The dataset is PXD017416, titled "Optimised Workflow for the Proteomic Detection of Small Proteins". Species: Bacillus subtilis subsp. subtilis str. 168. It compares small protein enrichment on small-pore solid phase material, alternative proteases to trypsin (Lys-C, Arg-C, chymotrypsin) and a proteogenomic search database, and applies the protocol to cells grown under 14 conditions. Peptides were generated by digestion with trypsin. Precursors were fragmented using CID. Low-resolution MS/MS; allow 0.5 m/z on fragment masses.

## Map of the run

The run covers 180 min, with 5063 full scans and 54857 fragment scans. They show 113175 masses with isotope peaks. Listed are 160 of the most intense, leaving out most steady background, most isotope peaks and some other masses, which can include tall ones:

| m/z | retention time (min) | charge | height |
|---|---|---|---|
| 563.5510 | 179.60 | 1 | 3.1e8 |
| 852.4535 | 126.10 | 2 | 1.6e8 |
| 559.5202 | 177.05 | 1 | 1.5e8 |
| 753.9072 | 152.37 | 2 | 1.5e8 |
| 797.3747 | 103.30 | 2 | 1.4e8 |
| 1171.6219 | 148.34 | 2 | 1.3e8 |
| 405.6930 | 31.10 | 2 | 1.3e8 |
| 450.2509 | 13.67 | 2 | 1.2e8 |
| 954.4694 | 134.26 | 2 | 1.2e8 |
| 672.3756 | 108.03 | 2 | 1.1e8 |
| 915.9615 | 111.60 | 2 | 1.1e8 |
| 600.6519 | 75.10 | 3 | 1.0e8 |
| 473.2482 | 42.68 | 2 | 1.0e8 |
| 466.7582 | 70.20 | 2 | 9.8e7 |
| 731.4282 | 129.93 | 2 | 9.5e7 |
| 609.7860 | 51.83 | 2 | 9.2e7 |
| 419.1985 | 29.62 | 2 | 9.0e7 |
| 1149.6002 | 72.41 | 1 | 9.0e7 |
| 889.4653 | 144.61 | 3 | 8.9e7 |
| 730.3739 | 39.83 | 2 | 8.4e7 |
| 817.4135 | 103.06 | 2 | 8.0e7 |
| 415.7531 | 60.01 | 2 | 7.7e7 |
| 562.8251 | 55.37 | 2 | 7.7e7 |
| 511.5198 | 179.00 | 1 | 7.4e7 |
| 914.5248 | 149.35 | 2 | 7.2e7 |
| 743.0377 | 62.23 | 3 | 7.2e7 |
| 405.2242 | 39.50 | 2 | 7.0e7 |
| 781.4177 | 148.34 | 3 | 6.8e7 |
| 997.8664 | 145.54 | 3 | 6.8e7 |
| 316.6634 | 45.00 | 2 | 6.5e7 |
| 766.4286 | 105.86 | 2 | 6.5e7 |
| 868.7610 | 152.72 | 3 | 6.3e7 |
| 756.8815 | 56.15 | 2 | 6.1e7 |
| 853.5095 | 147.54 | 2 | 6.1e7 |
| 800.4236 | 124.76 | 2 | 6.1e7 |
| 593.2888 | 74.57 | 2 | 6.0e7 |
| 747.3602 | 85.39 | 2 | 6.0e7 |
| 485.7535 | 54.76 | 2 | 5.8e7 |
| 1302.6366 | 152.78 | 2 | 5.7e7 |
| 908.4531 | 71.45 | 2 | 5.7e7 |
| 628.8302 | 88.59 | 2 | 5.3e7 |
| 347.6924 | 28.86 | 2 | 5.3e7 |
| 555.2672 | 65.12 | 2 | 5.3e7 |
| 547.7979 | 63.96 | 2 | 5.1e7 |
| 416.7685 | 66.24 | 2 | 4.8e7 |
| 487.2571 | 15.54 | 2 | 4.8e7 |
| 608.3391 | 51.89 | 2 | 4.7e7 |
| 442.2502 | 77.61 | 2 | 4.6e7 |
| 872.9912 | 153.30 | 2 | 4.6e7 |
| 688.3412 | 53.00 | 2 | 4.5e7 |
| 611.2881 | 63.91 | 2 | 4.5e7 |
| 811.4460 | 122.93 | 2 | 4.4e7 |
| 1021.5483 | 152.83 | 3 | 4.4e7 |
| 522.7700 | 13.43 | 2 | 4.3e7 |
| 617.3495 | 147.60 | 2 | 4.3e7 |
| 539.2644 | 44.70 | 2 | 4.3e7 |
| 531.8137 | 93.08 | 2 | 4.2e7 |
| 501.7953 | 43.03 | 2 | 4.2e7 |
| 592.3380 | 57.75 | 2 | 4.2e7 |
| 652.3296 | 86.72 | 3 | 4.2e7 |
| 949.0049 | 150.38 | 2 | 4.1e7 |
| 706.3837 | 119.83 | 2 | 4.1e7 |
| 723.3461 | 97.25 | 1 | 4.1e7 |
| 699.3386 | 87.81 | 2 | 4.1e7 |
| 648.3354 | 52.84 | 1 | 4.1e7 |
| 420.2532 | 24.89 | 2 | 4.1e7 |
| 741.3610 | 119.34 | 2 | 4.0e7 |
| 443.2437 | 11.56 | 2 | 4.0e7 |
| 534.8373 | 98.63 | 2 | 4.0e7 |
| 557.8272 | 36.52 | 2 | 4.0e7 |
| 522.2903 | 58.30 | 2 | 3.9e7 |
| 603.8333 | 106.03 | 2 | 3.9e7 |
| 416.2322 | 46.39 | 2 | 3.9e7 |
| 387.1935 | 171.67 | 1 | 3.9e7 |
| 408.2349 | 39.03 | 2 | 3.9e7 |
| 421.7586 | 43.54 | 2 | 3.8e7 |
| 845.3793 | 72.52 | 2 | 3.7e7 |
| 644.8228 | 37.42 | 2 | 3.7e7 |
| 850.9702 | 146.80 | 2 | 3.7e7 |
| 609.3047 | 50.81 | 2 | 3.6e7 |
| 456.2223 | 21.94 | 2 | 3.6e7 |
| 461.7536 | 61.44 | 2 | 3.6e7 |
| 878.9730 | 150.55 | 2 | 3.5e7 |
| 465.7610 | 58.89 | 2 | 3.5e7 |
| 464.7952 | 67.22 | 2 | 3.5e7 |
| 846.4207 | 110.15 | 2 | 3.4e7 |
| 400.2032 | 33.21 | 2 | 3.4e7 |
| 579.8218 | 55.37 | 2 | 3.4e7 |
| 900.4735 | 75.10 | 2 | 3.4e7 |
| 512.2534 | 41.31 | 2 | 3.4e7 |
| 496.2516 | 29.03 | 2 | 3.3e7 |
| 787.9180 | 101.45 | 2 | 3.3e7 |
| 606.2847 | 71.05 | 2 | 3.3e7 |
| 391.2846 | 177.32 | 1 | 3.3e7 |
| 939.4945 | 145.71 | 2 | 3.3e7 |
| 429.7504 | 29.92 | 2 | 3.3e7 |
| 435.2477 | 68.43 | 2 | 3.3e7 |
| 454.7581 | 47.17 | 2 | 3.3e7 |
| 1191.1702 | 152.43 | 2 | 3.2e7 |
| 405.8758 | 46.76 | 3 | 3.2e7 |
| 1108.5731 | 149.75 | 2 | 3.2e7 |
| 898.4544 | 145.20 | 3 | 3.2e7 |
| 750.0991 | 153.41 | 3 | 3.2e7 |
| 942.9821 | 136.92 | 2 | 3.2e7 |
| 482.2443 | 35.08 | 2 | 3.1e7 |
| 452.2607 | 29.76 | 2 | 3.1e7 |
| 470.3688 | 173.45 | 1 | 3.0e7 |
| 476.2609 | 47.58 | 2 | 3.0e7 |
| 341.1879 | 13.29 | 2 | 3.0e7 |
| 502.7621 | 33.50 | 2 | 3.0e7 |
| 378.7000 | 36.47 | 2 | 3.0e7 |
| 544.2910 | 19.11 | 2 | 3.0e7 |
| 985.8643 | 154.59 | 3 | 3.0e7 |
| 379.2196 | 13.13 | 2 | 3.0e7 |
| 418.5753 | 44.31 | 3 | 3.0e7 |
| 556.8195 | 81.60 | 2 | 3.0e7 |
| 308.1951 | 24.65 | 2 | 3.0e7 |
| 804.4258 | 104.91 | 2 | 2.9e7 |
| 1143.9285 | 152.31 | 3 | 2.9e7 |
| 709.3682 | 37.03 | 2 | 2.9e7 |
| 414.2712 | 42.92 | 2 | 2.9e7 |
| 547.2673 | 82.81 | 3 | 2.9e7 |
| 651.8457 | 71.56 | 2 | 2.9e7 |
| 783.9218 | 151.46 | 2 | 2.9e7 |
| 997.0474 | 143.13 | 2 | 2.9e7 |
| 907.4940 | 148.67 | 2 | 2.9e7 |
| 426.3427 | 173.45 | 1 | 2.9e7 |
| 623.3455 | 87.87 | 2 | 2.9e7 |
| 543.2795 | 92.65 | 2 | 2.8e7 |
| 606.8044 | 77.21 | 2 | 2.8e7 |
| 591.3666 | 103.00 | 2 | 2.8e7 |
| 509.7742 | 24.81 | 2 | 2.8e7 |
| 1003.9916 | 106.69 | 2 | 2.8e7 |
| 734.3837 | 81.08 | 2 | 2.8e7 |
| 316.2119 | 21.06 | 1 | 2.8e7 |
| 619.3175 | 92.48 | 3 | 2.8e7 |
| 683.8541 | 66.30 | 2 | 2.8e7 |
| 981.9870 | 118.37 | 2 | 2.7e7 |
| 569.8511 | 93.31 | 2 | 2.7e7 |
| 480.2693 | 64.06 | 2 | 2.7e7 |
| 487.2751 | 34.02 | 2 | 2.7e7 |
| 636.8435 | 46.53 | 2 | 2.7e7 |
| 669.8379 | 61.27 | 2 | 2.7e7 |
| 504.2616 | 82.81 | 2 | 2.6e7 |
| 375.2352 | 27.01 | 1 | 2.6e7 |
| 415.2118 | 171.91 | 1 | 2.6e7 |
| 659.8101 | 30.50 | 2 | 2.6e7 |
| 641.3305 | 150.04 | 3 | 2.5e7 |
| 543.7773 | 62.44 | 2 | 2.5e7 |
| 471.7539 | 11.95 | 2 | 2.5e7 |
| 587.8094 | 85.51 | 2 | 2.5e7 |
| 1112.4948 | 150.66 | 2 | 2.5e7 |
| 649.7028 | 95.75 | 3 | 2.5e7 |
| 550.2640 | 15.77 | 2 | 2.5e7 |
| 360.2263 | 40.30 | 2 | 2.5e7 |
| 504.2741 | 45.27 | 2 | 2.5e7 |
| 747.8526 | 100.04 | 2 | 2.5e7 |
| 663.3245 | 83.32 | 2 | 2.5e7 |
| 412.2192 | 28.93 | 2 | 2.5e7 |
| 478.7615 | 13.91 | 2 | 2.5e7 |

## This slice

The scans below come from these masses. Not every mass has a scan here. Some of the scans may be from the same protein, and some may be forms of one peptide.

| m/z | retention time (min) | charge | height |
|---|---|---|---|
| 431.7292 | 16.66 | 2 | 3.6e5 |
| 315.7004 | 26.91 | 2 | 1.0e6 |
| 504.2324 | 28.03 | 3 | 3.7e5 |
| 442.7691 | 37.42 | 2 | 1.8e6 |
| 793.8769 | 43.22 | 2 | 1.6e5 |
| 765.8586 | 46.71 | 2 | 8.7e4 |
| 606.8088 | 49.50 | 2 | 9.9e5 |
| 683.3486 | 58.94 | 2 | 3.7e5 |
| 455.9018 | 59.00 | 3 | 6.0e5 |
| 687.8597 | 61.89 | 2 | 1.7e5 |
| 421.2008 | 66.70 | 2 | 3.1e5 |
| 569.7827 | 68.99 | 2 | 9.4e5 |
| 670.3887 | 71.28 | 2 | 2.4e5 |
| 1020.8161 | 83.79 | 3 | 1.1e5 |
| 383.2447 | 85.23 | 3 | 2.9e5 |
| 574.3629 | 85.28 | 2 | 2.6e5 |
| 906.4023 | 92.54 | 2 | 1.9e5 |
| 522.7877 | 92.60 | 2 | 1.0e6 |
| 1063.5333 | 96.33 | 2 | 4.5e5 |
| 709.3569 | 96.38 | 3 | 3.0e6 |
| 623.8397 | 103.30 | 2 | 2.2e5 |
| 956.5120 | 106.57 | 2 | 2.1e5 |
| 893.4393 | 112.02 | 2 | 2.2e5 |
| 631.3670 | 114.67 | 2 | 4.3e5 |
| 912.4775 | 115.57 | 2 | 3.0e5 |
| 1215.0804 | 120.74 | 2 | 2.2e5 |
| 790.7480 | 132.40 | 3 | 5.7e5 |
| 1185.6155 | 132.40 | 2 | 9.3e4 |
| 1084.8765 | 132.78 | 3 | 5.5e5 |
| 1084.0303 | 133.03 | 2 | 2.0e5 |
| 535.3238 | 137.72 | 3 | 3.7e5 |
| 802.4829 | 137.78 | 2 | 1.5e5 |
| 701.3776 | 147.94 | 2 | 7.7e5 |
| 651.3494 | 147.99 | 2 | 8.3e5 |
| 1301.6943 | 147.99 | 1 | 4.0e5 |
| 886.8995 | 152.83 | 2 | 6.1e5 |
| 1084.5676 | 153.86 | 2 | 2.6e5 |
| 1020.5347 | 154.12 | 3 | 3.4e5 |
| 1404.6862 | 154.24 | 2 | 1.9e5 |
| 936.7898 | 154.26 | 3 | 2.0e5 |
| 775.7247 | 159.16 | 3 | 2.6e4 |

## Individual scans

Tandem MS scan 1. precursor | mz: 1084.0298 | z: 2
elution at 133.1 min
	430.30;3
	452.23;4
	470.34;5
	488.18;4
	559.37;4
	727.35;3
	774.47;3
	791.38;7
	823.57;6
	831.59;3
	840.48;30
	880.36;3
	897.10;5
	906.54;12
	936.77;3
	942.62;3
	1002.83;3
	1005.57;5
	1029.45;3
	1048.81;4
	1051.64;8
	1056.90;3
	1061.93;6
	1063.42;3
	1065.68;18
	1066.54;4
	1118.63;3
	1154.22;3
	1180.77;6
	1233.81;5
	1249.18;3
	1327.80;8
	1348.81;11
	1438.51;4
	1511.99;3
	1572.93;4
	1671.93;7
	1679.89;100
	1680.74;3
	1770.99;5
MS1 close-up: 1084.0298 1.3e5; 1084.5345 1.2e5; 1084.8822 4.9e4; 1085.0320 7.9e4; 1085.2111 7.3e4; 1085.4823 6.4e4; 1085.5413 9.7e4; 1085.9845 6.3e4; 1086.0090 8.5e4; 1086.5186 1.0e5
Assignment: SLSSIPAYDDIVDTMGQNLK (0.99)
From: Polyisoprenyl-teichoic acid--peptidoglycan teichoic acid transferase TagT (tagT, Q7WY78)
Labelled peaks:
1679.89 y15
840.48 y15^2+
906.54 y8
1348.81 y12
1005.57 y9
897.10 y16^2+
470.34 b5-18
559.37 y5
488.18 b5
1680.74 y15 isotope
831.59 y15-18^2+
774.47 y7-17
1118.63 y10

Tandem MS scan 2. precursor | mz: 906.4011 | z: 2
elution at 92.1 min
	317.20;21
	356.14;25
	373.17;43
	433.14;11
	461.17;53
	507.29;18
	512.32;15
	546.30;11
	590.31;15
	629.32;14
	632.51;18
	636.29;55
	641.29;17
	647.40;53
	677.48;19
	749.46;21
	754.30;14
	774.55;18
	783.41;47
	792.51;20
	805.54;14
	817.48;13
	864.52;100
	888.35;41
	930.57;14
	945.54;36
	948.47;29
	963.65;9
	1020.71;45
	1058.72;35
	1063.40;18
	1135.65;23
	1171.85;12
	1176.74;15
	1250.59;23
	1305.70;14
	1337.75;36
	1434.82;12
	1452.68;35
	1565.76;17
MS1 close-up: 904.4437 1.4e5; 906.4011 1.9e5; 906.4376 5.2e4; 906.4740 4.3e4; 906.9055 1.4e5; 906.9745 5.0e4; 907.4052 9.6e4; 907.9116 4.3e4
Assignment: VFIDSDDGVDIEEC(cam)AK (0.99)
From: Ribosome maturation factor RimP (rimP, P32726)
Labelled peaks:
864.52 y7
636.29 y5
783.41 y14^2+
1020.71 y9
1337.75 y12
1452.68 y13
948.47 b9
1135.65 y10
1250.59 y11
749.46 y6
792.51 b7
677.48 b6
507.29 y4
774.55 b7-18 or y14-18^2+
1063.40 b10
1565.76 y14
1176.74 b11
930.57 b9-18
1305.70 b12
1434.82 b13
963.65 y8

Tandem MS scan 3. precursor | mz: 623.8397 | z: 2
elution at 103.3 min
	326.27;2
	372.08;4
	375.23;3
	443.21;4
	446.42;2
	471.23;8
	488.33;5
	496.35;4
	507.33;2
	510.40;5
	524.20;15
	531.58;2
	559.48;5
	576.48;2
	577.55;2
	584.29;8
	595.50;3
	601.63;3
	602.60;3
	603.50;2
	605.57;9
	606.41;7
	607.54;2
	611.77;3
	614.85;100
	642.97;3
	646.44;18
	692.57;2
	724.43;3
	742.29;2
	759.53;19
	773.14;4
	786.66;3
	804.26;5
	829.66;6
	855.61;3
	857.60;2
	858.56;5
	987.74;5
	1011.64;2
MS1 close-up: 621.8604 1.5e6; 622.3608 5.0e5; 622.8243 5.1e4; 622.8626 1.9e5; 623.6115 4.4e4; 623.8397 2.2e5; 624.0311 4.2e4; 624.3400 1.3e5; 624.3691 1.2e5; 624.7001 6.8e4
Assignment: QMEVLSAIIDK (0.99)
From: Polyisoprenyl-teichoic acid--peptidoglycan teichoic acid transferase TagT (tagT, Q7WY78)
Labelled peaks:
614.85 p-18^2+
759.53 y7 or b7
646.44 y6
584.29 b5-17
471.23 b4-17
858.56 y8
987.74 y9
559.48 y5
375.23 y3
855.61 b8-17

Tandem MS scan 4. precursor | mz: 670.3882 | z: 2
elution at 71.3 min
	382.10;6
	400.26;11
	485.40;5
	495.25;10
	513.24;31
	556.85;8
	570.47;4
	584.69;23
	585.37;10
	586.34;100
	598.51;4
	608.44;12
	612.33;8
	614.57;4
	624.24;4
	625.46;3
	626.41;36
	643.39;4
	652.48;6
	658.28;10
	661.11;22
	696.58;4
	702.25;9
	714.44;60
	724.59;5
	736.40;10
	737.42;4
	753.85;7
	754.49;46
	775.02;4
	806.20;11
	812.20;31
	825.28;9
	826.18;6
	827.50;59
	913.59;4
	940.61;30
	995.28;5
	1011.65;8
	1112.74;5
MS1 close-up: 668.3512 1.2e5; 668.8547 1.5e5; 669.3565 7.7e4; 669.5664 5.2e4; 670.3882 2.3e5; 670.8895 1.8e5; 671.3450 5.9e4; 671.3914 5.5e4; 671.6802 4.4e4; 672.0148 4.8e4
Assignment: AGVTAIIQPGGSIR (0.90)
From: Bifunctional purine biosynthesis protein PurH (purH, P12048)
Labelled peaks:
586.34 y6
714.44 y7
827.50 y8
754.49 b8
626.41 b7
513.24 b6
940.61 y9
608.44 b7-18
400.26 b5
495.25 b6-18
736.40 b8-18
556.85 y11^2+
1011.65 y10
382.10 b5-18
485.40 a6
1112.74 y11
598.51 a7

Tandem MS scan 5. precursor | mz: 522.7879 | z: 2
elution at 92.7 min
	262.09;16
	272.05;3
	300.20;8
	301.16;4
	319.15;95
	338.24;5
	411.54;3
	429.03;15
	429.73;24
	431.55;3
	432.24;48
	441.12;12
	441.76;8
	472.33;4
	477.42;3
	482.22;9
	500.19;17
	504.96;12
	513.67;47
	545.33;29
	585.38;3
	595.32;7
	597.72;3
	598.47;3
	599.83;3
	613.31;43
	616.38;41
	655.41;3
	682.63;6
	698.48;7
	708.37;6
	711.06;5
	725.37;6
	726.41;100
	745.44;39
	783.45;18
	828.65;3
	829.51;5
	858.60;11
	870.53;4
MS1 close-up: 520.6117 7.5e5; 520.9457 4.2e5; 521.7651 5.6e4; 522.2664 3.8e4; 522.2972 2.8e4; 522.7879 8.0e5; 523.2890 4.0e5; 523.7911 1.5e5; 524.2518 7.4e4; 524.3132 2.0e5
Assignment: ADIEALLGSR (0.99)
From: GTPase Era (era, P42182)
Labelled peaks:
726.41 b7
319.15 y3
432.24 y4
513.67 p-18^2+
613.31 b6
616.38 y6
745.44 y7
545.33 y5
429.73 y8^2+
783.45 b8
500.19 b5
262.09 y2
858.60 y8
482.22 b5-18
300.20 b3
595.32 b6-18
698.48 a7
708.37 b7-18
870.53 b9
472.33 a5
585.38 a6
598.47 y6-18
272.05 a3

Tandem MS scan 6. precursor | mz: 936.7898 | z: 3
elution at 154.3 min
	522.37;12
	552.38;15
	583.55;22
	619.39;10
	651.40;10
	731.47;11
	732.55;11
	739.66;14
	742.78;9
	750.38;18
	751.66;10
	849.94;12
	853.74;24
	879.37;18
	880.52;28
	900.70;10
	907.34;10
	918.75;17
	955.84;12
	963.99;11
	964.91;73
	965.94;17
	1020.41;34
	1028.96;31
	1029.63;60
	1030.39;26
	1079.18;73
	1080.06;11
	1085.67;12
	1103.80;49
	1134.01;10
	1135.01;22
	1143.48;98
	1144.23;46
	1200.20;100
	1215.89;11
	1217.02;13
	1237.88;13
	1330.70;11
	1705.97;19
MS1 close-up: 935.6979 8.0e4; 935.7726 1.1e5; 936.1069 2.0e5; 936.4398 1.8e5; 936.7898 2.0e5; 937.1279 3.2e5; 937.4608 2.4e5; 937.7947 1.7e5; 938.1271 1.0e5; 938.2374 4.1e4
Assignment: GLEANYDLILLDLMMPGTDGIEVC(cam)R (0.60)
From: Transcriptional regulatory protein ResD (resD, P35163), if the peptide is right
Labelled peaks:
1029.63 b19-18^2+
1103.80 y10
853.74 b15^2+ or y15^2+
1705.97 b15
552.38 y10^2+
739.66 y13^2+
1237.88 b23^2+
1085.67 b10-17 or y10-18
1215.89 b11
1330.70 b12

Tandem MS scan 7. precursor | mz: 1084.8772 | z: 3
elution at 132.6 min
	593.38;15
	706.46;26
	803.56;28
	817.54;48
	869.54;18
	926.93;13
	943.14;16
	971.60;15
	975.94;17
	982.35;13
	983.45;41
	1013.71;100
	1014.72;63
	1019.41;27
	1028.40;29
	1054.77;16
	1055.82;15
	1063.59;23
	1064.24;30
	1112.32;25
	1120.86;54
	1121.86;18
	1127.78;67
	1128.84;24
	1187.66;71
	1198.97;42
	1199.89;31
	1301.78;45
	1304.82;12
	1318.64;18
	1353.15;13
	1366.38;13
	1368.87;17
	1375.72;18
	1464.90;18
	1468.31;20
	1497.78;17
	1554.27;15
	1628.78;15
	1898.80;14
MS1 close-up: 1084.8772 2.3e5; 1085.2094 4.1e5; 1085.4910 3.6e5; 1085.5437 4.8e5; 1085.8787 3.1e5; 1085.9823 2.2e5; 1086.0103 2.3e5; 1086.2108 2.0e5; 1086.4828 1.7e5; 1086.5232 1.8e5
Assignment: YPSMFEPVHGSAPDIAGQGLANPIGQIWTAK (0.90)
From: Probable tartrate dehydrogenase/decarboxylase (ycsA, P42958)
Labelled peaks:
1013.71 y9
1127.78 y10
1014.72 y9 isotope
1120.86 b22^2+
1198.97 y11
1199.89 y11 isotope
1028.40 b20^2+
803.56 y7
1128.84 y10 isotope
1063.59 b21^2+
869.54 y17^2+
975.94 y19^2+
1497.78 b14-18
1368.87 y13
943.14 b18^2+
1054.77 y21^2+ or b21-18^2+
971.60 b19^2+
1628.78 b15
926.93 y18^2+

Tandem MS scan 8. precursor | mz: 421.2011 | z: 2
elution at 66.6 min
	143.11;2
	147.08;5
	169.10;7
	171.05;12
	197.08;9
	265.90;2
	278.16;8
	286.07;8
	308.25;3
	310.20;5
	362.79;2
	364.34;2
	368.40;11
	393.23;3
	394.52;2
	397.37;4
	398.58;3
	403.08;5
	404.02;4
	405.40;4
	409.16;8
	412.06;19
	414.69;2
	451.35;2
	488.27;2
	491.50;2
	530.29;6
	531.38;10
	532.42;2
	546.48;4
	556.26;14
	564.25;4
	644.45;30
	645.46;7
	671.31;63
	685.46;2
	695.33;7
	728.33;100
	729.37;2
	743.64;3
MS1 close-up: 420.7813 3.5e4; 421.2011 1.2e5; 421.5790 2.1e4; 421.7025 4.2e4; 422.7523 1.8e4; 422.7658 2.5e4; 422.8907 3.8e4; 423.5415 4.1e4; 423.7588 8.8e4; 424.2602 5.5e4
Assignment: LGDFMMK (0.99)
From: GTPase Era (era, P42182)
Labelled peaks:
728.33 y6
671.31 y5
412.06 p-18^2+
556.26 y4
171.05 b2
409.16 y3
286.07 b3
278.16 y2
695.33 b6
147.08 y1
564.25 b5
143.11 a2
729.37 y6 isotope

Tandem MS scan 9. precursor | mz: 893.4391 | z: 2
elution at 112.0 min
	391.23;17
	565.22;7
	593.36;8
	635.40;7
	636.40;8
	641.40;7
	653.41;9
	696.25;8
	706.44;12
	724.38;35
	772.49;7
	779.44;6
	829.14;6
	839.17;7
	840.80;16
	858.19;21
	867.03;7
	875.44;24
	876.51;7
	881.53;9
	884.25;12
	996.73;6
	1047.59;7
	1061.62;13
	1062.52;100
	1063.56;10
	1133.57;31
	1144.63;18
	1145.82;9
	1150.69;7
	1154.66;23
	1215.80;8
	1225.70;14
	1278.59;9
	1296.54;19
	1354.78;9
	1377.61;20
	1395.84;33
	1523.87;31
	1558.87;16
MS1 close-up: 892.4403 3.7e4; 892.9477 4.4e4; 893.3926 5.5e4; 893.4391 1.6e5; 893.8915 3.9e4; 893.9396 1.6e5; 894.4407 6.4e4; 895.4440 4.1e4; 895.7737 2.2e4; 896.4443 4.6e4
Assignment: VQGFEAGTDDYIVKPF (0.95)
From: Transcriptional regulatory protein ResD (resD, P35163)
Labelled peaks:
1395.84 b13
1523.87 b14
1154.66 y10
1377.61 b13-18
1296.54 b12
391.23 y3
1558.87 y14
1225.70 y11
1354.78 y12
1278.59 b12-18
881.53 y7
772.49 b8-18
996.73 y8

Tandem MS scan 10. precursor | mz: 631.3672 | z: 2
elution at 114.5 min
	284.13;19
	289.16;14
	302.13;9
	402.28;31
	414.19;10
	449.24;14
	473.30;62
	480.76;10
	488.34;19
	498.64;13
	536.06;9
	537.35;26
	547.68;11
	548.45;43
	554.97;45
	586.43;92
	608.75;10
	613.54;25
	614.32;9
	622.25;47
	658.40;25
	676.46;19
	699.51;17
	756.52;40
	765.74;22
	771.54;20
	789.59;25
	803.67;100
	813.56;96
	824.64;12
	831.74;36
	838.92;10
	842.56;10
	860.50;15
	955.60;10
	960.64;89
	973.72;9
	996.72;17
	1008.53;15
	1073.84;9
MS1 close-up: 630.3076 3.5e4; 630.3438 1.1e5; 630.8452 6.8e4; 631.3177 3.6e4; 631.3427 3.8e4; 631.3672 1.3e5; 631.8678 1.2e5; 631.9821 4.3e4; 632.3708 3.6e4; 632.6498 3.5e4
Assignment: TSIFGGIIALNR (0.99)
From: Bifunctional purine biosynthesis protein PurH (purH, P12048)
Labelled peaks:
813.56 y8
586.43 y5
960.64 y9
473.30 y4
622.25 p-18^2+
756.52 y7
402.28 y3
537.35 y10^2+
658.40 b7-18
789.59 b8
771.54 b8-18
284.13 b3-18
488.34 b5-18
676.46 b7
699.51 y6
860.50 b9
449.24 b4
289.16 y2
842.56 b9-18
480.76 y9^2+
955.60 b10-18
973.72 b10
1073.84 y10
302.13 b3

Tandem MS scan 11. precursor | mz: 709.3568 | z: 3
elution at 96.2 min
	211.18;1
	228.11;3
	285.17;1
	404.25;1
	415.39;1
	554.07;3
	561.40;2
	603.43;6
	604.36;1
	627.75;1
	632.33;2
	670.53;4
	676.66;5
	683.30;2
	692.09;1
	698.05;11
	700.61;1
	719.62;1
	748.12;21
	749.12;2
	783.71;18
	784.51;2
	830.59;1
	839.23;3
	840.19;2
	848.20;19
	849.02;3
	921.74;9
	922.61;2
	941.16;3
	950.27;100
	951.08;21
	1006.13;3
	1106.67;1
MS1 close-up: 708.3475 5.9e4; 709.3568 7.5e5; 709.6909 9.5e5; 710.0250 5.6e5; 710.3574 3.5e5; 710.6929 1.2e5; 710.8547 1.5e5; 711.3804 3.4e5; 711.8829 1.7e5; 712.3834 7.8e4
Assignment: VQGFEAGTDDYIVKPFSPR (0.99)
From: Transcriptional regulatory protein ResD (resD, P35163)
Labelled peaks:
950.27 y17^2+
748.12 y13^2+
848.20 y15^2+
783.71 y14^2+
698.05 b13^2+
921.74 y16^2+
603.43 y5
676.66 y18^3+
941.16 y17-18^2+
228.11 b2
554.07 y9^2+
632.33 b6
285.17 b3
604.36 y5 isotope
1106.67 y9

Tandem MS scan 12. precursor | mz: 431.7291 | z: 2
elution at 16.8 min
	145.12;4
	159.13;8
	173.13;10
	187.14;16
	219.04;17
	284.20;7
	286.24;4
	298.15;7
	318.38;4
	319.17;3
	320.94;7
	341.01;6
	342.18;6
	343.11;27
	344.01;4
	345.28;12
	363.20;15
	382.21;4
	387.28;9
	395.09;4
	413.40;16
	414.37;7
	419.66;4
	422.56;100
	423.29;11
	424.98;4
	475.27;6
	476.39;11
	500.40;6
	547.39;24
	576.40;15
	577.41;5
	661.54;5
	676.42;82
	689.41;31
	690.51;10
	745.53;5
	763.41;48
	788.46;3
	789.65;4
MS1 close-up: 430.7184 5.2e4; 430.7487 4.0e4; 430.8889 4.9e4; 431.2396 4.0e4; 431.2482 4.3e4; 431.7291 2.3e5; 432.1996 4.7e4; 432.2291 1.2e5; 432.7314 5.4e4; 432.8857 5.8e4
Assignment: VSEALSEK (0.99)
From: Ribosome maturation factor RimP (rimP, P32726)
Labelled peaks:
422.56 p-18^2+
676.42 y6
763.41 y7
547.39 y5
187.14 b2
363.20 y3
345.28 y3-18
476.39 y4
387.28 b4
159.13 a2
298.15 b3-18
500.40 b5
745.53 y7-18
382.21 y7^2+

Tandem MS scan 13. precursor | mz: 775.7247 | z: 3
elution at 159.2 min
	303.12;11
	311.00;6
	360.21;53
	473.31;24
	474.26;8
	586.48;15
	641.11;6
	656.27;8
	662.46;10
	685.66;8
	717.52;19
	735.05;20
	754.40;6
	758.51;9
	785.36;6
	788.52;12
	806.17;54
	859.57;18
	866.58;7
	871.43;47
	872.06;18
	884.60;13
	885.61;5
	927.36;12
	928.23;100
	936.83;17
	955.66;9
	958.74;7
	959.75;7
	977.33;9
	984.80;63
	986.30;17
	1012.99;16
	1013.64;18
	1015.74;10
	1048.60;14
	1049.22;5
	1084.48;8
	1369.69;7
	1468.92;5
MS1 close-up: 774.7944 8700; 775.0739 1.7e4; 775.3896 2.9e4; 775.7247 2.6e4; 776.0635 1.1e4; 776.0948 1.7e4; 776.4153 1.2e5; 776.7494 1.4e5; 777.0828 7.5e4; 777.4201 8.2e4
Assignment: no reliable match

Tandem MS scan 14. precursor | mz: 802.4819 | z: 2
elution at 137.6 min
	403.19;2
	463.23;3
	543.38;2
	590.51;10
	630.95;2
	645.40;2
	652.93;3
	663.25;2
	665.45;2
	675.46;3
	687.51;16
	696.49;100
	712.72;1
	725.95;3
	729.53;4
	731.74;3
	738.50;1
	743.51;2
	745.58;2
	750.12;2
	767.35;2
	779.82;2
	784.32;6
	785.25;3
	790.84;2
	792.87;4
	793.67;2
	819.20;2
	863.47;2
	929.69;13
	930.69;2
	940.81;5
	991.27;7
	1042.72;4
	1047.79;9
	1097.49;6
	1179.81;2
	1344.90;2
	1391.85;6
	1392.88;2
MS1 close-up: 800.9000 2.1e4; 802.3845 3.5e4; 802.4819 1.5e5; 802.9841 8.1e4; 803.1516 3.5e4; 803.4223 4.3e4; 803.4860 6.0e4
Assignment: LVPDHISLWGLLLK (0.99)
From: Probable tartrate dehydrogenase/decarboxylase (ycsA, P42958)
Labelled peaks:
696.49 y12^2+
687.51 y12-18^2+
929.69 y8
590.51 y10^2+
1391.85 y12
1042.72 y9
729.53 y6
675.46 b6
930.69 y8 isotope
543.38 y5
1392.88 y12 isotope
1344.90 b12

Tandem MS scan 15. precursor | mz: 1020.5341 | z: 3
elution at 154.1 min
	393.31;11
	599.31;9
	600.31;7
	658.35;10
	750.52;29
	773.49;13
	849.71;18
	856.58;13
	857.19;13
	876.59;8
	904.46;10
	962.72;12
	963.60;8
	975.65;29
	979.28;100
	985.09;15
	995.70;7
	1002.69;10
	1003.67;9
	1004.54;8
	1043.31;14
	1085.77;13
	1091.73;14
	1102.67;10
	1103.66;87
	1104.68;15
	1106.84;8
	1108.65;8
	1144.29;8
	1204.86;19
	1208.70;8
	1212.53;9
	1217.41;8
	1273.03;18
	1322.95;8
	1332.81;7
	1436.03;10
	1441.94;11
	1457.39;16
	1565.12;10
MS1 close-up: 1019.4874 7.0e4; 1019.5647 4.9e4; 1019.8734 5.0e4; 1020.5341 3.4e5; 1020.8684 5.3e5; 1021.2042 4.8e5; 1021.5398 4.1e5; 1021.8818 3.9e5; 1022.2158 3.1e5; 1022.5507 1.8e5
Assignment: VTDTVQEMAQPIVDSLQLELVDIEFVK (0.99)
From: Ribosome maturation factor RimP (rimP, P32726)
Labelled peaks:
979.28 y17^2+
1103.66 b10
975.65 b9
750.52 y6
1204.86 y10
849.71 y7
1273.03 y22^2+
1457.39 b26^2+
1104.68 b10 isotope
985.09 b18^2+
1091.73 y9
1043.31 y18^2+
773.49 b7
962.72 y8
393.31 y3
904.46 b8
1208.70 y21^2+
1144.29 y20^2+
876.59 a8
963.60 y8 isotope
1332.81 y11

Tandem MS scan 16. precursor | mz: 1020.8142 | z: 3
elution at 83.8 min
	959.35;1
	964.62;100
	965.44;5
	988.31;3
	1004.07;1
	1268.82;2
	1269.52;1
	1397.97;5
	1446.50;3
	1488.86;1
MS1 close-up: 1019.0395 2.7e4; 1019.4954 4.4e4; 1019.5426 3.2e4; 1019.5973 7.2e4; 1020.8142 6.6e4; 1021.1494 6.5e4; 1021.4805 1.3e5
Assignment: VAPPC(cam)PVYEQC(cam)GGC(cam)QLQHLAYSQQLR with an M+1 precursor (0.55)
From: Uncharacterized RNA methyltransferase YfjO (yfjO, O31545), if the peptide is right
Labelled peaks: no ion series assigned

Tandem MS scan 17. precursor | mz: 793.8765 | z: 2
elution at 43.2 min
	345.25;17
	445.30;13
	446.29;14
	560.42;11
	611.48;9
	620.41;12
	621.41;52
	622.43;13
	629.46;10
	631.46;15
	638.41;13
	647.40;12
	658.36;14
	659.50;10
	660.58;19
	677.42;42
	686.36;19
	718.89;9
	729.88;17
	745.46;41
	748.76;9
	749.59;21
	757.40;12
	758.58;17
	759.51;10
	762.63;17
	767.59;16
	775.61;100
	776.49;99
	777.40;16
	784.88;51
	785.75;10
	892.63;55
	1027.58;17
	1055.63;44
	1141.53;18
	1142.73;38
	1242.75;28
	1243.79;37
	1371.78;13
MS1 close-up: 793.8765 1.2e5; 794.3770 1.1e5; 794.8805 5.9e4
Assignment: (cam)-ASQTSYFNANTPTK (0.65)
From: Transcriptional regulatory protein ResD (resD, P35163), if the peptide is right
Labelled peaks:
892.63 y8
784.88 p-18^2+
1055.63 y9
677.42 b6-18
745.46 y7
1142.73 y10
1243.79 y11
1242.75 b11
686.36 y12^2+
1141.53 b10
1027.58 b9
345.25 y3
729.88 y13^2+
631.46 y6
446.29 y4
445.30 b4
1371.78 y12
560.42 y5

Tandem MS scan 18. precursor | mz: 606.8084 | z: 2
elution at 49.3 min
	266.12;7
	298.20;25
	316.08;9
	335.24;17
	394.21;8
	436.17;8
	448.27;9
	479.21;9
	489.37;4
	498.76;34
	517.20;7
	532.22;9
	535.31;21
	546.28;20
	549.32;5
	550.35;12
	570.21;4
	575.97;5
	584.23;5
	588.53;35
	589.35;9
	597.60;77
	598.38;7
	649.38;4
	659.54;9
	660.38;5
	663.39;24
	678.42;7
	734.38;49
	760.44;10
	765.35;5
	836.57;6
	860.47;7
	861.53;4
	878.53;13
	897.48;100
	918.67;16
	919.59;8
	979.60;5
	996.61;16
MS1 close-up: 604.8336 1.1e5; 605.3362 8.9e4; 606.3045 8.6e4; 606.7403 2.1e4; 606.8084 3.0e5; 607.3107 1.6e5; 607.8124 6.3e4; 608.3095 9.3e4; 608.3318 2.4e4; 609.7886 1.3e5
Assignment: DTVYAQSLTSK (0.99)
From: 5-methyltetrahydropteroyltriglutamate--homocysteine methyltransferase (metE, P80877)
Labelled peaks:
897.48 y8
597.60 p-18^2+
734.38 y7
498.76 y9^2+
298.20 b3-18
663.39 y6
535.31 y5
335.24 y3
996.61 y9
878.53 b8
550.35 b5
532.22 b5-18
479.21 b4
448.27 y4
316.08 b3
678.42 b6
517.20 y5-18
860.47 b8-18
765.35 b7
549.32 y10^2+

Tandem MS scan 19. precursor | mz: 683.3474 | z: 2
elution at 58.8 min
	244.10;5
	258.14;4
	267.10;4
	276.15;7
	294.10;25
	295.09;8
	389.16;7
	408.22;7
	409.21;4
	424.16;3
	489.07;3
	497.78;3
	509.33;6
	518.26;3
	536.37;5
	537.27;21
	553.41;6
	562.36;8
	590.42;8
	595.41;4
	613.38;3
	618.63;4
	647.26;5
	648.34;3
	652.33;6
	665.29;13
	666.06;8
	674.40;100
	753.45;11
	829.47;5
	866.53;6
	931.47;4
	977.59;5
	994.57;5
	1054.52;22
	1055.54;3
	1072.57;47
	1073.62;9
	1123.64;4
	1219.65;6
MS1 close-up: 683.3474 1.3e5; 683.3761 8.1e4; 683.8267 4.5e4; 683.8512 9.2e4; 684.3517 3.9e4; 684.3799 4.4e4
Assignment: ELEQLTDKDFK (0.99)
From: 5-methyltetrahydropteroyltriglutamate--homocysteine methyltransferase (metE, P80877)
Labelled peaks:
674.40 p-18^2+
1072.57 b9
294.10 y2
1054.52 b9-18
537.27 y4
753.45 y6
1073.62 b9 isotope
562.36 y9^2+
276.15 y2-18
866.53 y7
652.33 y5
994.57 y8
829.47 b7
977.59 y8-17
1123.64 y9
409.21 y3
595.41 b5-18
497.78 y8^2+
613.38 b5

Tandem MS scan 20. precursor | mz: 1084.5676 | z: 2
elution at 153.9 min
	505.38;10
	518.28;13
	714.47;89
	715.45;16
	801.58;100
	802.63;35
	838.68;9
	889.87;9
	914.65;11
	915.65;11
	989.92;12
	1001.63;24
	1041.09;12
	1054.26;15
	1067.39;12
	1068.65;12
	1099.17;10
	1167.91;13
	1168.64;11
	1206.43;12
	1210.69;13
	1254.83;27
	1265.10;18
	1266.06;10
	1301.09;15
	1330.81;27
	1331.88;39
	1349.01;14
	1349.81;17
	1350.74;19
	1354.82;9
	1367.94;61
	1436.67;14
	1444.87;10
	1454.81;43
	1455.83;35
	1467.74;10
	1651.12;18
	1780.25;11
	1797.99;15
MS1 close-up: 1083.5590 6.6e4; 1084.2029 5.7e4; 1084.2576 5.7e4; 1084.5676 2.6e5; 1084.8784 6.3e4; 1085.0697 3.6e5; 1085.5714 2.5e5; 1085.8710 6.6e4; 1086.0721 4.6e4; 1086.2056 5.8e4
Assignment: DFYEGLITDLSLSPVFPVR (0.90)
From: Beta-galactosidase GanA (ganA, O07012)
Labelled peaks:
801.58 y7
714.47 y6
1367.94 b12
1454.81 b13
1455.83 b13 isotope
802.63 y7 isotope
1330.81 y12
1254.83 b11
1001.63 y9
1651.12 b15
1349.81 b12-18
715.45 y6 isotope
1797.99 b16
1436.67 b13-18
518.28 y4
914.65 y8
838.68 b7

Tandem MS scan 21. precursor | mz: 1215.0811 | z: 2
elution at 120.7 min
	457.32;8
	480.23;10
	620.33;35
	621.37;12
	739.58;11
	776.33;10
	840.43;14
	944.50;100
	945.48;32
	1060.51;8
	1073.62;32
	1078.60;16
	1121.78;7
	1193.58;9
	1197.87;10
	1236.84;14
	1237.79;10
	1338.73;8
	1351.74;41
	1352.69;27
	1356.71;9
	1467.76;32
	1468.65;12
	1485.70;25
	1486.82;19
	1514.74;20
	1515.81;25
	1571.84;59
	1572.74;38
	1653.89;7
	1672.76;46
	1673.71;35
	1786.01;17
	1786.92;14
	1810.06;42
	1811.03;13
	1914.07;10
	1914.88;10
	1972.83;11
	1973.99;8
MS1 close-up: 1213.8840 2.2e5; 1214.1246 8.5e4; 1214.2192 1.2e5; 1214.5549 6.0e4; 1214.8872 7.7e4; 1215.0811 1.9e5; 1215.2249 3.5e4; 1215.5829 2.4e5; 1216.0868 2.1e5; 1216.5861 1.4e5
Assignment: SVESIQLTGYDYEPAGVYYFK (0.99)
From: Polyisoprenyl-teichoic acid--peptidoglycan teichoic acid transferase TagT (tagT, Q7WY78)
Labelled peaks:
944.50 y8
1571.84 y13
1672.76 y14
1810.06 b17
1351.74 y11
1572.74 y13 isotope
1673.71 y14 isotope
620.33 y4
1073.62 y9
1467.76 b13-18
945.48 y8 isotope
1352.69 y11 isotope
1485.70 b13
1514.74 y12
1486.82 b13 isotope
1786.01 y15
1078.60 b10
840.43 b8-18
1786.92 y15 isotope
1236.84 y10
1811.03 b17 isotope
1468.65 b13-18 isotope
621.37 y4 isotope
739.58 b7-18
1972.83 b18
1914.88 y16 isotope
776.33 y6
1237.79 y10 isotope
1914.07 y16
1193.58 b11
1356.71 b12
1338.73 b12-18
457.32 y3
1060.51 b10-18
1973.99 b18 isotope
1653.89 b15

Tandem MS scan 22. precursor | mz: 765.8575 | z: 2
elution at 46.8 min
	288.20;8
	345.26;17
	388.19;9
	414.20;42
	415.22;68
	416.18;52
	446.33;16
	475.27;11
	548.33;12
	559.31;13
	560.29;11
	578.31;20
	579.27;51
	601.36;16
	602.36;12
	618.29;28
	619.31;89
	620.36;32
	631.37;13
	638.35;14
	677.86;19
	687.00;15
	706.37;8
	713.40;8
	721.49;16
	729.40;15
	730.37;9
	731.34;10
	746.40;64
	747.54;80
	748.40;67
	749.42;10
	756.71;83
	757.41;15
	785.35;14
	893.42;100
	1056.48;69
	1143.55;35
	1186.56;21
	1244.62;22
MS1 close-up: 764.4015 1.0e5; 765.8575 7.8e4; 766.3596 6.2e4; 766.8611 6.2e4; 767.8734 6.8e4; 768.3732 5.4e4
Assignment: ASQTSYFN(deam)ANTPTK (0.95)
From: Transcriptional regulatory protein ResD (resD, P35163)
Labelled peaks:
893.42 y8
756.71 p-18^2+
1056.48 y9
746.40 y7
1143.55 y10
1244.62 y11
1186.56 b11
677.86 y12-18^2+
345.26 y3
721.49 y13-18^2+
446.33 y4
687.00 y12^2+
729.40 y7-17
638.35 b6
785.35 b7
631.37 y6
560.29 y5
475.27 b5
388.19 b4
730.37 y7-17 isotope

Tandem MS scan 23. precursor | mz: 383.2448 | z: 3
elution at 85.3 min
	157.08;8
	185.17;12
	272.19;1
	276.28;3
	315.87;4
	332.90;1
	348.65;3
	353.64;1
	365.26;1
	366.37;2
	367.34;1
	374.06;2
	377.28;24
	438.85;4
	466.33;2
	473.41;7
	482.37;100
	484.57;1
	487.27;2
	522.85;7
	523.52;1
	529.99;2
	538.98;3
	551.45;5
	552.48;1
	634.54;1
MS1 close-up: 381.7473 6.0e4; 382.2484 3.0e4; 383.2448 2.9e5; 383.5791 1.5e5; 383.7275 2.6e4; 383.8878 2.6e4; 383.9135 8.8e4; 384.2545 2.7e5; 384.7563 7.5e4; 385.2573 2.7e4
Assignment: AISLYLIAKR (0.99)
From: Uncharacterized protein YjdH (yjdH, O31649)
Labelled peaks:
482.37 y8^2+
377.28 p-18^3+
185.17 b2
157.08 a2 or y1-18
473.41 y8-18^2+
438.85 y7^2+
538.98 y9^2+
529.99 y9-18^2+

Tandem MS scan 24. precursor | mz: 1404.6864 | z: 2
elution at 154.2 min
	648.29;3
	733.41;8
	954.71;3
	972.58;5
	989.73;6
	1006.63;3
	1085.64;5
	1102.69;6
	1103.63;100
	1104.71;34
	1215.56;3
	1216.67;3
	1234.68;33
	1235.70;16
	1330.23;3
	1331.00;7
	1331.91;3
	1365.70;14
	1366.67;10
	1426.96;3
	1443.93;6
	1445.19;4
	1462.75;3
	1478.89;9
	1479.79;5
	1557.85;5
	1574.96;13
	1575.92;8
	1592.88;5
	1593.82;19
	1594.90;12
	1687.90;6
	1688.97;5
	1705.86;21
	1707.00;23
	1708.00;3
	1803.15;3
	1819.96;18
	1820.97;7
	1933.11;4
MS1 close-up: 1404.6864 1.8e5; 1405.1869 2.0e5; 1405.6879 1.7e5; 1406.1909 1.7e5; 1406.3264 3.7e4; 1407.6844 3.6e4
Assignment: GLEANYDLILLDLMMPGTDGIEVC(cam)R (0.90)
From: Transcriptional regulatory protein ResD (resD, P35163)
Labelled peaks:
1103.63 y10
1104.71 y10 isotope
1234.68 y11
1705.86 b15
1593.82 y14
1819.96 y16
1235.70 y11 isotope
1365.70 y12
1574.96 b14
1594.90 y14 isotope
1366.67 y12 isotope
1478.89 y13
733.41 y6
1575.92 b14 isotope
1820.97 y16 isotope
1331.00 b12
1687.90 b15-18
989.73 b9
1102.69 b10
1443.93 b13
1557.85 b14-17
972.58 b9-17
1479.79 y13 isotope
1216.67 y11-18
1426.96 b13-17
648.29 b6
1006.63 y9
1331.91 b12 isotope
1803.15 b16

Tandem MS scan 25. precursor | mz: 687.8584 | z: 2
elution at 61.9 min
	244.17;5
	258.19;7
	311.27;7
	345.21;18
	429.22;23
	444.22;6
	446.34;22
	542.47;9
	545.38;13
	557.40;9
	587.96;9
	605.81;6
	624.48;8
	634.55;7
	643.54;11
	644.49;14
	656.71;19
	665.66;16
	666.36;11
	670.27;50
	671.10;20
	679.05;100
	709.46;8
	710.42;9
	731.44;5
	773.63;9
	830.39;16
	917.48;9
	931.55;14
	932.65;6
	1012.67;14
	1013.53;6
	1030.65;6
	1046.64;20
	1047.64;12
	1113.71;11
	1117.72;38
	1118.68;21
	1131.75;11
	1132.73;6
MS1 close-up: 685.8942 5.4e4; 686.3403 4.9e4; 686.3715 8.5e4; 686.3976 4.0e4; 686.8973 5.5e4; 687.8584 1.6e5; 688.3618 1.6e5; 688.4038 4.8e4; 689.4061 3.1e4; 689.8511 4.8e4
Assignment: (cam)-VTADGTEVSLTPK (0.60)
From: Transcriptional regulatory protein ResD (resD, P35163), if the peptide is right
Labelled peaks:
679.05 p-18^2+
1117.72 y11
1118.68 y11 isotope
1046.64 y10
345.21 y3
830.39 b8
931.55 y9
1012.67 b10-18
644.49 y6
545.38 y5
1047.64 y10 isotope
1131.75 b11
1113.71 b11-18
917.48 b9
773.63 y7
258.19 b2
311.27 b3-18
1013.53 b10-18 isotope
932.65 y9 isotope
1132.73 b11 isotope
1030.65 b10
444.22 b4
731.44 b7
244.17 y2

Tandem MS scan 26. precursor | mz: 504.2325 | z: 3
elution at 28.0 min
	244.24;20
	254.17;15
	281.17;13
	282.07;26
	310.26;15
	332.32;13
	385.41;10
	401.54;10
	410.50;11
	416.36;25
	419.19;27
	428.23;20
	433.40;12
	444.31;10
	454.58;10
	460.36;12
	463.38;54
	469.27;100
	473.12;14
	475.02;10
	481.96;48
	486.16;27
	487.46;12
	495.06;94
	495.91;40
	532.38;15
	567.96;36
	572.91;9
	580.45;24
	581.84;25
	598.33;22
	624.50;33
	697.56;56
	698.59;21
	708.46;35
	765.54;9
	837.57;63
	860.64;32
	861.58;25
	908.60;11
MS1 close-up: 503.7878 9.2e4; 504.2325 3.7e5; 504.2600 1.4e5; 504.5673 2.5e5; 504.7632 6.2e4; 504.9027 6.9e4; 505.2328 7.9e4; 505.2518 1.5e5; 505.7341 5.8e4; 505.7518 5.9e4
Assignment: no confident match

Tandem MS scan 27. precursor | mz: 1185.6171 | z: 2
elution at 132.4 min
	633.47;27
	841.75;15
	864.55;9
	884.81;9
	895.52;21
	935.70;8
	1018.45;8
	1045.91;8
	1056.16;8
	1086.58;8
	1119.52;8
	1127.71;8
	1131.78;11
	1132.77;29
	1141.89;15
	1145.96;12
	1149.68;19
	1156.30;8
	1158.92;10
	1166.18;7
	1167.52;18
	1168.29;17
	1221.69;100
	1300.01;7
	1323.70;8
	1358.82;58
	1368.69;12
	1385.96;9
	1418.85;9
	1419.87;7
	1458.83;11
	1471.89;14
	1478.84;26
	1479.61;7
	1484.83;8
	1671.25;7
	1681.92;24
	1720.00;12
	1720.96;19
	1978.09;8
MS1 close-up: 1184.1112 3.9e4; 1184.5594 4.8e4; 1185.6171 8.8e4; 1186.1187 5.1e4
Assignment: QMAGITSPLLHPNDFDFVVIR (0.90)
From: Probable tartrate dehydrogenase/decarboxylase (ycsA, P42958)
Labelled peaks:
1221.69 y10
1358.82 y11
633.47 y5
1681.92 y14
895.52 y7
1149.68 b11
841.75 y14^2+
1471.89 y12
1720.00 b16-18
1131.78 b11-18
1458.83 b14-17
1056.16 y19^2+
935.70 y16^2+

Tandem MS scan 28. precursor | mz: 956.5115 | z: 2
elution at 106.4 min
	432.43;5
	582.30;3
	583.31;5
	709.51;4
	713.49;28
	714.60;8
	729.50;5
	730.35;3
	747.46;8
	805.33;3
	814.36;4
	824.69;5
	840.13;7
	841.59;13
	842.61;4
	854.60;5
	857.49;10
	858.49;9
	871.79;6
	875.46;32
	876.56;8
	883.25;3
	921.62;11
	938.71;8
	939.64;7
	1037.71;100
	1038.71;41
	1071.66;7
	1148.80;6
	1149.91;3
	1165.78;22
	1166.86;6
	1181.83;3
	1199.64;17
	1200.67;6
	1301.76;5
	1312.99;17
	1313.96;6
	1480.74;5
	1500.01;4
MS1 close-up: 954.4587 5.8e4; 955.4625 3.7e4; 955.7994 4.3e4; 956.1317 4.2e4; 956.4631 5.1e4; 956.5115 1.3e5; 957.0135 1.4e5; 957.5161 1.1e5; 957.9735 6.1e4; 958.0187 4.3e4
Assignment: GIDQGEFQPVQPLATIAK (0.90)
From: Uncharacterized HTH-type transcriptional regulator YfiR (yfiR, O31560)
Labelled peaks:
1037.71 y10
1038.71 y10 isotope
875.46 b8
713.49 y7
1165.78 y11
1312.99 y12
1199.64 b11
841.59 y8
857.49 b8-18
876.56 b8 isotope
714.60 y7 isotope
747.46 b7
1071.66 b10
1313.96 y12 isotope
1148.80 y11-17
1166.86 y11 isotope
1200.67 b11 isotope
1480.74 b14
432.43 y4
583.31 b6-17
729.50 b7-18
824.69 y8-17
842.61 y8 isotope
1149.91 y11-17 isotope
582.30 b6-18

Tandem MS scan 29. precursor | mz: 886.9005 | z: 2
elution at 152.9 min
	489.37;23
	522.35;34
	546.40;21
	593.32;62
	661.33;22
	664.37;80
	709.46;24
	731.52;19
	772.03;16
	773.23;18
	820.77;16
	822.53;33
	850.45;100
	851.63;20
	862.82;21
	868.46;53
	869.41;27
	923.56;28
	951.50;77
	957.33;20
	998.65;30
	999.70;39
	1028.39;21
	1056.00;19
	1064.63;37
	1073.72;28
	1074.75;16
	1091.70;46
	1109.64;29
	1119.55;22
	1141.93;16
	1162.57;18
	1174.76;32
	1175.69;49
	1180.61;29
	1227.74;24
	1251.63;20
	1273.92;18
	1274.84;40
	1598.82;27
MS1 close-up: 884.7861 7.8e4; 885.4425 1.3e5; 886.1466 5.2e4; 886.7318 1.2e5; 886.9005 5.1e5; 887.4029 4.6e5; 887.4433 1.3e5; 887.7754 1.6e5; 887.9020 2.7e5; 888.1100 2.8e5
Assignment: DWDEYLTWAAEAFR (0.99)
From: 5-methyltetrahydropteroyltriglutamate--homocysteine methyltransferase (metE, P80877)
Labelled peaks:
850.45 y7
664.37 y6
951.50 y8
593.32 y5
1064.63 y9
522.35 y4
822.53 b6
1109.64 b8
1180.61 b9
923.56 b7
1598.82 b13
709.46 b5
1227.74 y10
546.40 b4
1251.63 b10
851.63 y7 isotope
1162.57 b9-18

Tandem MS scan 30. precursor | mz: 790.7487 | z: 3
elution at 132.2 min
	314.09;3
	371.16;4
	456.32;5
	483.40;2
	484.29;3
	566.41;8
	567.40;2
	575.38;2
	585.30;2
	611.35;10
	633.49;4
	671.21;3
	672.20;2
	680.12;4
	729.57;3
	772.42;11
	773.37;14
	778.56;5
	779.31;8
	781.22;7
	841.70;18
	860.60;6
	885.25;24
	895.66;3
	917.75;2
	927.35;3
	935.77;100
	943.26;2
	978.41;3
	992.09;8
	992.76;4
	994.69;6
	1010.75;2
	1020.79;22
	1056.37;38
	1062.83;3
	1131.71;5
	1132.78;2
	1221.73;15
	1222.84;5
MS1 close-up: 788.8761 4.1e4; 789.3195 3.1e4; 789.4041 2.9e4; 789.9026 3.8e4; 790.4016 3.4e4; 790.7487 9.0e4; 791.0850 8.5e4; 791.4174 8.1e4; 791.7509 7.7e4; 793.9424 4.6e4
Same neutral mass as scan 27, in a different charge state and at about the same time. The peaks in common include scan 27's y5, y7, y10, y14^2+, y16^2+ and y19^2+.
Assignment: QMAGITSPLLHPNDFDFVVIR (0.99)
From: Probable tartrate dehydrogenase/decarboxylase (ycsA, P42958)
Labelled peaks:
935.77 y16^2+
1056.37 y19^2+
885.25 y15^2+
1020.79 y18^2+
841.70 y14^2+
1221.73 y10
611.35 y10^2+
992.09 y17^2+
566.41 b11-18^2+
860.60 b16-18^2+
1222.84 y10 isotope
633.49 y5
371.16 b4-17
680.12 y11^2+
484.29 b5-17
895.66 y7
314.09 b3-17
585.30 b6-17
575.38 b11^2+
943.26 b17^2+

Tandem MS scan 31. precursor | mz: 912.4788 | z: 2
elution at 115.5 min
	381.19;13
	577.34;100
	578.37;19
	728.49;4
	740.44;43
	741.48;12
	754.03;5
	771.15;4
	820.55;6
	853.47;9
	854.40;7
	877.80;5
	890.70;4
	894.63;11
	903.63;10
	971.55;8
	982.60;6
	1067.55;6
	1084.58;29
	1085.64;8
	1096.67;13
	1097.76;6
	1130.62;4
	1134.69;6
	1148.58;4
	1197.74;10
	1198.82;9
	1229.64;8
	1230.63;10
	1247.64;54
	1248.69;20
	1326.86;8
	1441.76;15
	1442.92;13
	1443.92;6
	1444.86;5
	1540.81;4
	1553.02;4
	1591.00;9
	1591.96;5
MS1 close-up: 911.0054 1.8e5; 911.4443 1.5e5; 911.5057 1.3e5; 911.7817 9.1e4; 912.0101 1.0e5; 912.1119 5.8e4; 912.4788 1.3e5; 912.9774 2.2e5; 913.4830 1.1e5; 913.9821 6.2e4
Assignment: IAVVDETNELYPVFSK (0.99)
From: Uncharacterized protein YhaP (yhaP, O07523)
Labelled peaks:
577.34 y5
1247.64 b11
740.44 y6
1084.58 b10
1248.69 b11 isotope
578.37 y5 isotope
1441.76 y12
1096.67 y9
381.19 y3
1442.92 y12 isotope
741.48 y6 isotope
1197.74 y10
1230.63 b11-17
903.63 p-18^2+
1591.00 b14
853.47 y7
1198.82 y10 isotope
1326.86 y11 or b12-18
1229.64 b11-18
1085.64 b10 isotope
971.55 b9
1097.76 y9 isotope
982.60 y8
1067.55 b10-17
820.55 y14^2+
1591.96 b14 isotope
771.15 y13^2+
1540.81 y13
728.49 b7

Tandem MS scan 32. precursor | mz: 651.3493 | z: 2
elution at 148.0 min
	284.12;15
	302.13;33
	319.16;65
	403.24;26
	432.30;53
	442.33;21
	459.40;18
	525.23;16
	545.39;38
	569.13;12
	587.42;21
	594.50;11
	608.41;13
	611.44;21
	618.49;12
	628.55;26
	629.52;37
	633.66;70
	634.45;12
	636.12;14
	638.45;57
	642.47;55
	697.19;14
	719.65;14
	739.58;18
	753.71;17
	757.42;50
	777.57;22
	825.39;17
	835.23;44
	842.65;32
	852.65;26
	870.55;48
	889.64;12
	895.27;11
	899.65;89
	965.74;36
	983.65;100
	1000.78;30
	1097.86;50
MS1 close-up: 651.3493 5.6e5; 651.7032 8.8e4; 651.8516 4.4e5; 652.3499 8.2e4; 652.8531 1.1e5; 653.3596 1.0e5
Assignment: GMLTGPVTILNW (0.99)
From: 5-methyltetrahydropteroyltriglutamate--homocysteine methyltransferase (metE, P80877)
Labelled peaks:
983.65 b10
899.65 y8
319.16 y2
638.45 b7-18
642.47 p-18^2+
432.30 y3
1097.86 b11
757.42 b8
870.55 b9
545.39 y4
302.13 b3
842.65 y7
1000.78 y9
403.24 b4
852.65 b9-18
628.55 y5-18 or a7
442.33 b5-18
739.58 b8-18
284.12 b3-18

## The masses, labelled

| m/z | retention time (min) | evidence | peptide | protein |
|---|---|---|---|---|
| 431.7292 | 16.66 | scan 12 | VSEALSEK | rimP |
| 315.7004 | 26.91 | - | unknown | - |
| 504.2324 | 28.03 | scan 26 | unknown | - |
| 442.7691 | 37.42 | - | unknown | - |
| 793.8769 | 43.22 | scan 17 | (cam)-ASQTSYFNANTPTK (uncertain) | resD, if the peptide is right |
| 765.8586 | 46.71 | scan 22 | ASQTSYFN(deam)ANTPTK | resD |
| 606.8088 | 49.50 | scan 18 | DTVYAQSLTSK | metE |
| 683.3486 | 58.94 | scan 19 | ELEQLTDKDFK | metE |
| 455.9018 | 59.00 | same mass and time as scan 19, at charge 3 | ELEQLTDKDFK | metE |
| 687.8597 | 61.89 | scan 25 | (cam)-VTADGTEVSLTPK (uncertain) | resD, if the peptide is right |
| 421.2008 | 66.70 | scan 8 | LGDFMMK | era |
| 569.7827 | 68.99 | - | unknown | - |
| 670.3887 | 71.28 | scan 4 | AGVTAIIQPGGSIR | purH |
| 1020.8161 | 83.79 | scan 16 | VAPPC(cam)PVYEQC(cam)GGC(cam)QLQHLAYSQQLR with an M+1 precursor (uncertain) | yfjO, if the peptide is right |
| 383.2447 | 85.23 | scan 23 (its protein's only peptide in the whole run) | AISLYLIAKR | yjdH (rests on one peptide) |
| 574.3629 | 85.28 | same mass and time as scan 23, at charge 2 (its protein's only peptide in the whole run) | AISLYLIAKR | yjdH (rests on one peptide) |
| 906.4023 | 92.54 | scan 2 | VFIDSDDGVDIEEC(cam)AK | rimP |
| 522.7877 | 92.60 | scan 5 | ADIEALLGSR | era |
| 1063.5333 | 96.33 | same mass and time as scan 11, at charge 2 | VQGFEAGTDDYIVKPFSPR | resD |
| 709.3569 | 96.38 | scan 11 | VQGFEAGTDDYIVKPFSPR | resD |
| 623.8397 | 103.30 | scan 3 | QMEVLSAIIDK | tagT |
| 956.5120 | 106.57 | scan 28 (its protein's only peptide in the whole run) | GIDQGEFQPVQPLATIAK | yfiR (rests on one peptide) |
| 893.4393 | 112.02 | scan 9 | VQGFEAGTDDYIVKPF | resD |
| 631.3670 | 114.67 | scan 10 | TSIFGGIIALNR | purH |
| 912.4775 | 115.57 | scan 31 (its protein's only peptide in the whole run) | IAVVDETNELYPVFSK | yhaP (rests on one peptide) |
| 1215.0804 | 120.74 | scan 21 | SVESIQLTGYDYEPAGVYYFK | tagT |
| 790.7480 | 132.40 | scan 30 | QMAGITSPLLHPNDFDFVVIR | ycsA |
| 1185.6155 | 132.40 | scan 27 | QMAGITSPLLHPNDFDFVVIR | ycsA |
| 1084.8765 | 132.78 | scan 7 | YPSMFEPVHGSAPDIAGQGLANPIGQIWTAK | ycsA |
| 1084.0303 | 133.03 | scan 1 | SLSSIPAYDDIVDTMGQNLK | tagT |
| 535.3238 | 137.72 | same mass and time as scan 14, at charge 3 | LVPDHISLWGLLLK | ycsA |
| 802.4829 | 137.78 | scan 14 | LVPDHISLWGLLLK | ycsA |
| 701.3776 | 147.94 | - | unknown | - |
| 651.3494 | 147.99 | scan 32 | GMLTGPVTILNW | metE |
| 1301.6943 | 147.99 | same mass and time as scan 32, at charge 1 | GMLTGPVTILNW | metE |
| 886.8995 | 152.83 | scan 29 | DWDEYLTWAAEAFR | metE |
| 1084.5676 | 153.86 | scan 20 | DFYEGLITDLSLSPVFPVR | ganA |
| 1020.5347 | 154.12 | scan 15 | VTDTVQEMAQPIVDSLQLELVDIEFVK | rimP |
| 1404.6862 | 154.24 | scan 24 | GLEANYDLILLDLMMPGTDGIEVC(cam)R | resD |
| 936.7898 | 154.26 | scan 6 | GLEANYDLILLDLMMPGTDGIEVC(cam)R (uncertain) | resD, if the peptide is right |
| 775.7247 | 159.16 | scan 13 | unknown | - |

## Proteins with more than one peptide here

- Scans 1, 3 and 21: 3 peptides of Polyisoprenyl-teichoic acid--peptidoglycan teichoic acid transferase TagT (tagT, Q7WY78). These scans cover residues 231-241, 244-263 and 283-303 of its 322 residues.
- Scans 2, 12 and 15: 3 peptides of Ribosome maturation factor RimP (rimP, P32726). These scans cover residues 5-31 and 40-63 of its 156 residues.
- Scans 4 and 10: 2 peptides of Bifunctional purine biosynthesis protein PurH (purH, P12048). These scans cover residues 300-311 and 474-487 of its 512 residues.
- Scans 5 and 8: 2 peptides of GTPase Era (era, P42182). These scans cover residues 73-79 and 262-271 of its 301 residues.
- Scans 7, 14, 27 and 30: 3 peptides of Probable tartrate dehydrogenase/decarboxylase (ycsA, P42958). These scans cover residues 83-96, 112-132 and 272-302 of its 354 residues.
- Scans 9, 11, 22 and 24: 4 peptides of Transcriptional regulatory protein ResD (resD, P35163). These scans cover residues 46-70, 93-111 and 124-137 of its 240 residues. Scans 6, 17 and 25 may belong here too.
- Scans 18, 19, 29 and 32: 4 peptides of 5-methyltetrahydropteroyltriglutamate--homocysteine methyltransferase (metE, P80877). These scans cover residues 399-409, 540-550, 554-565 and 617-630 of its 762 residues.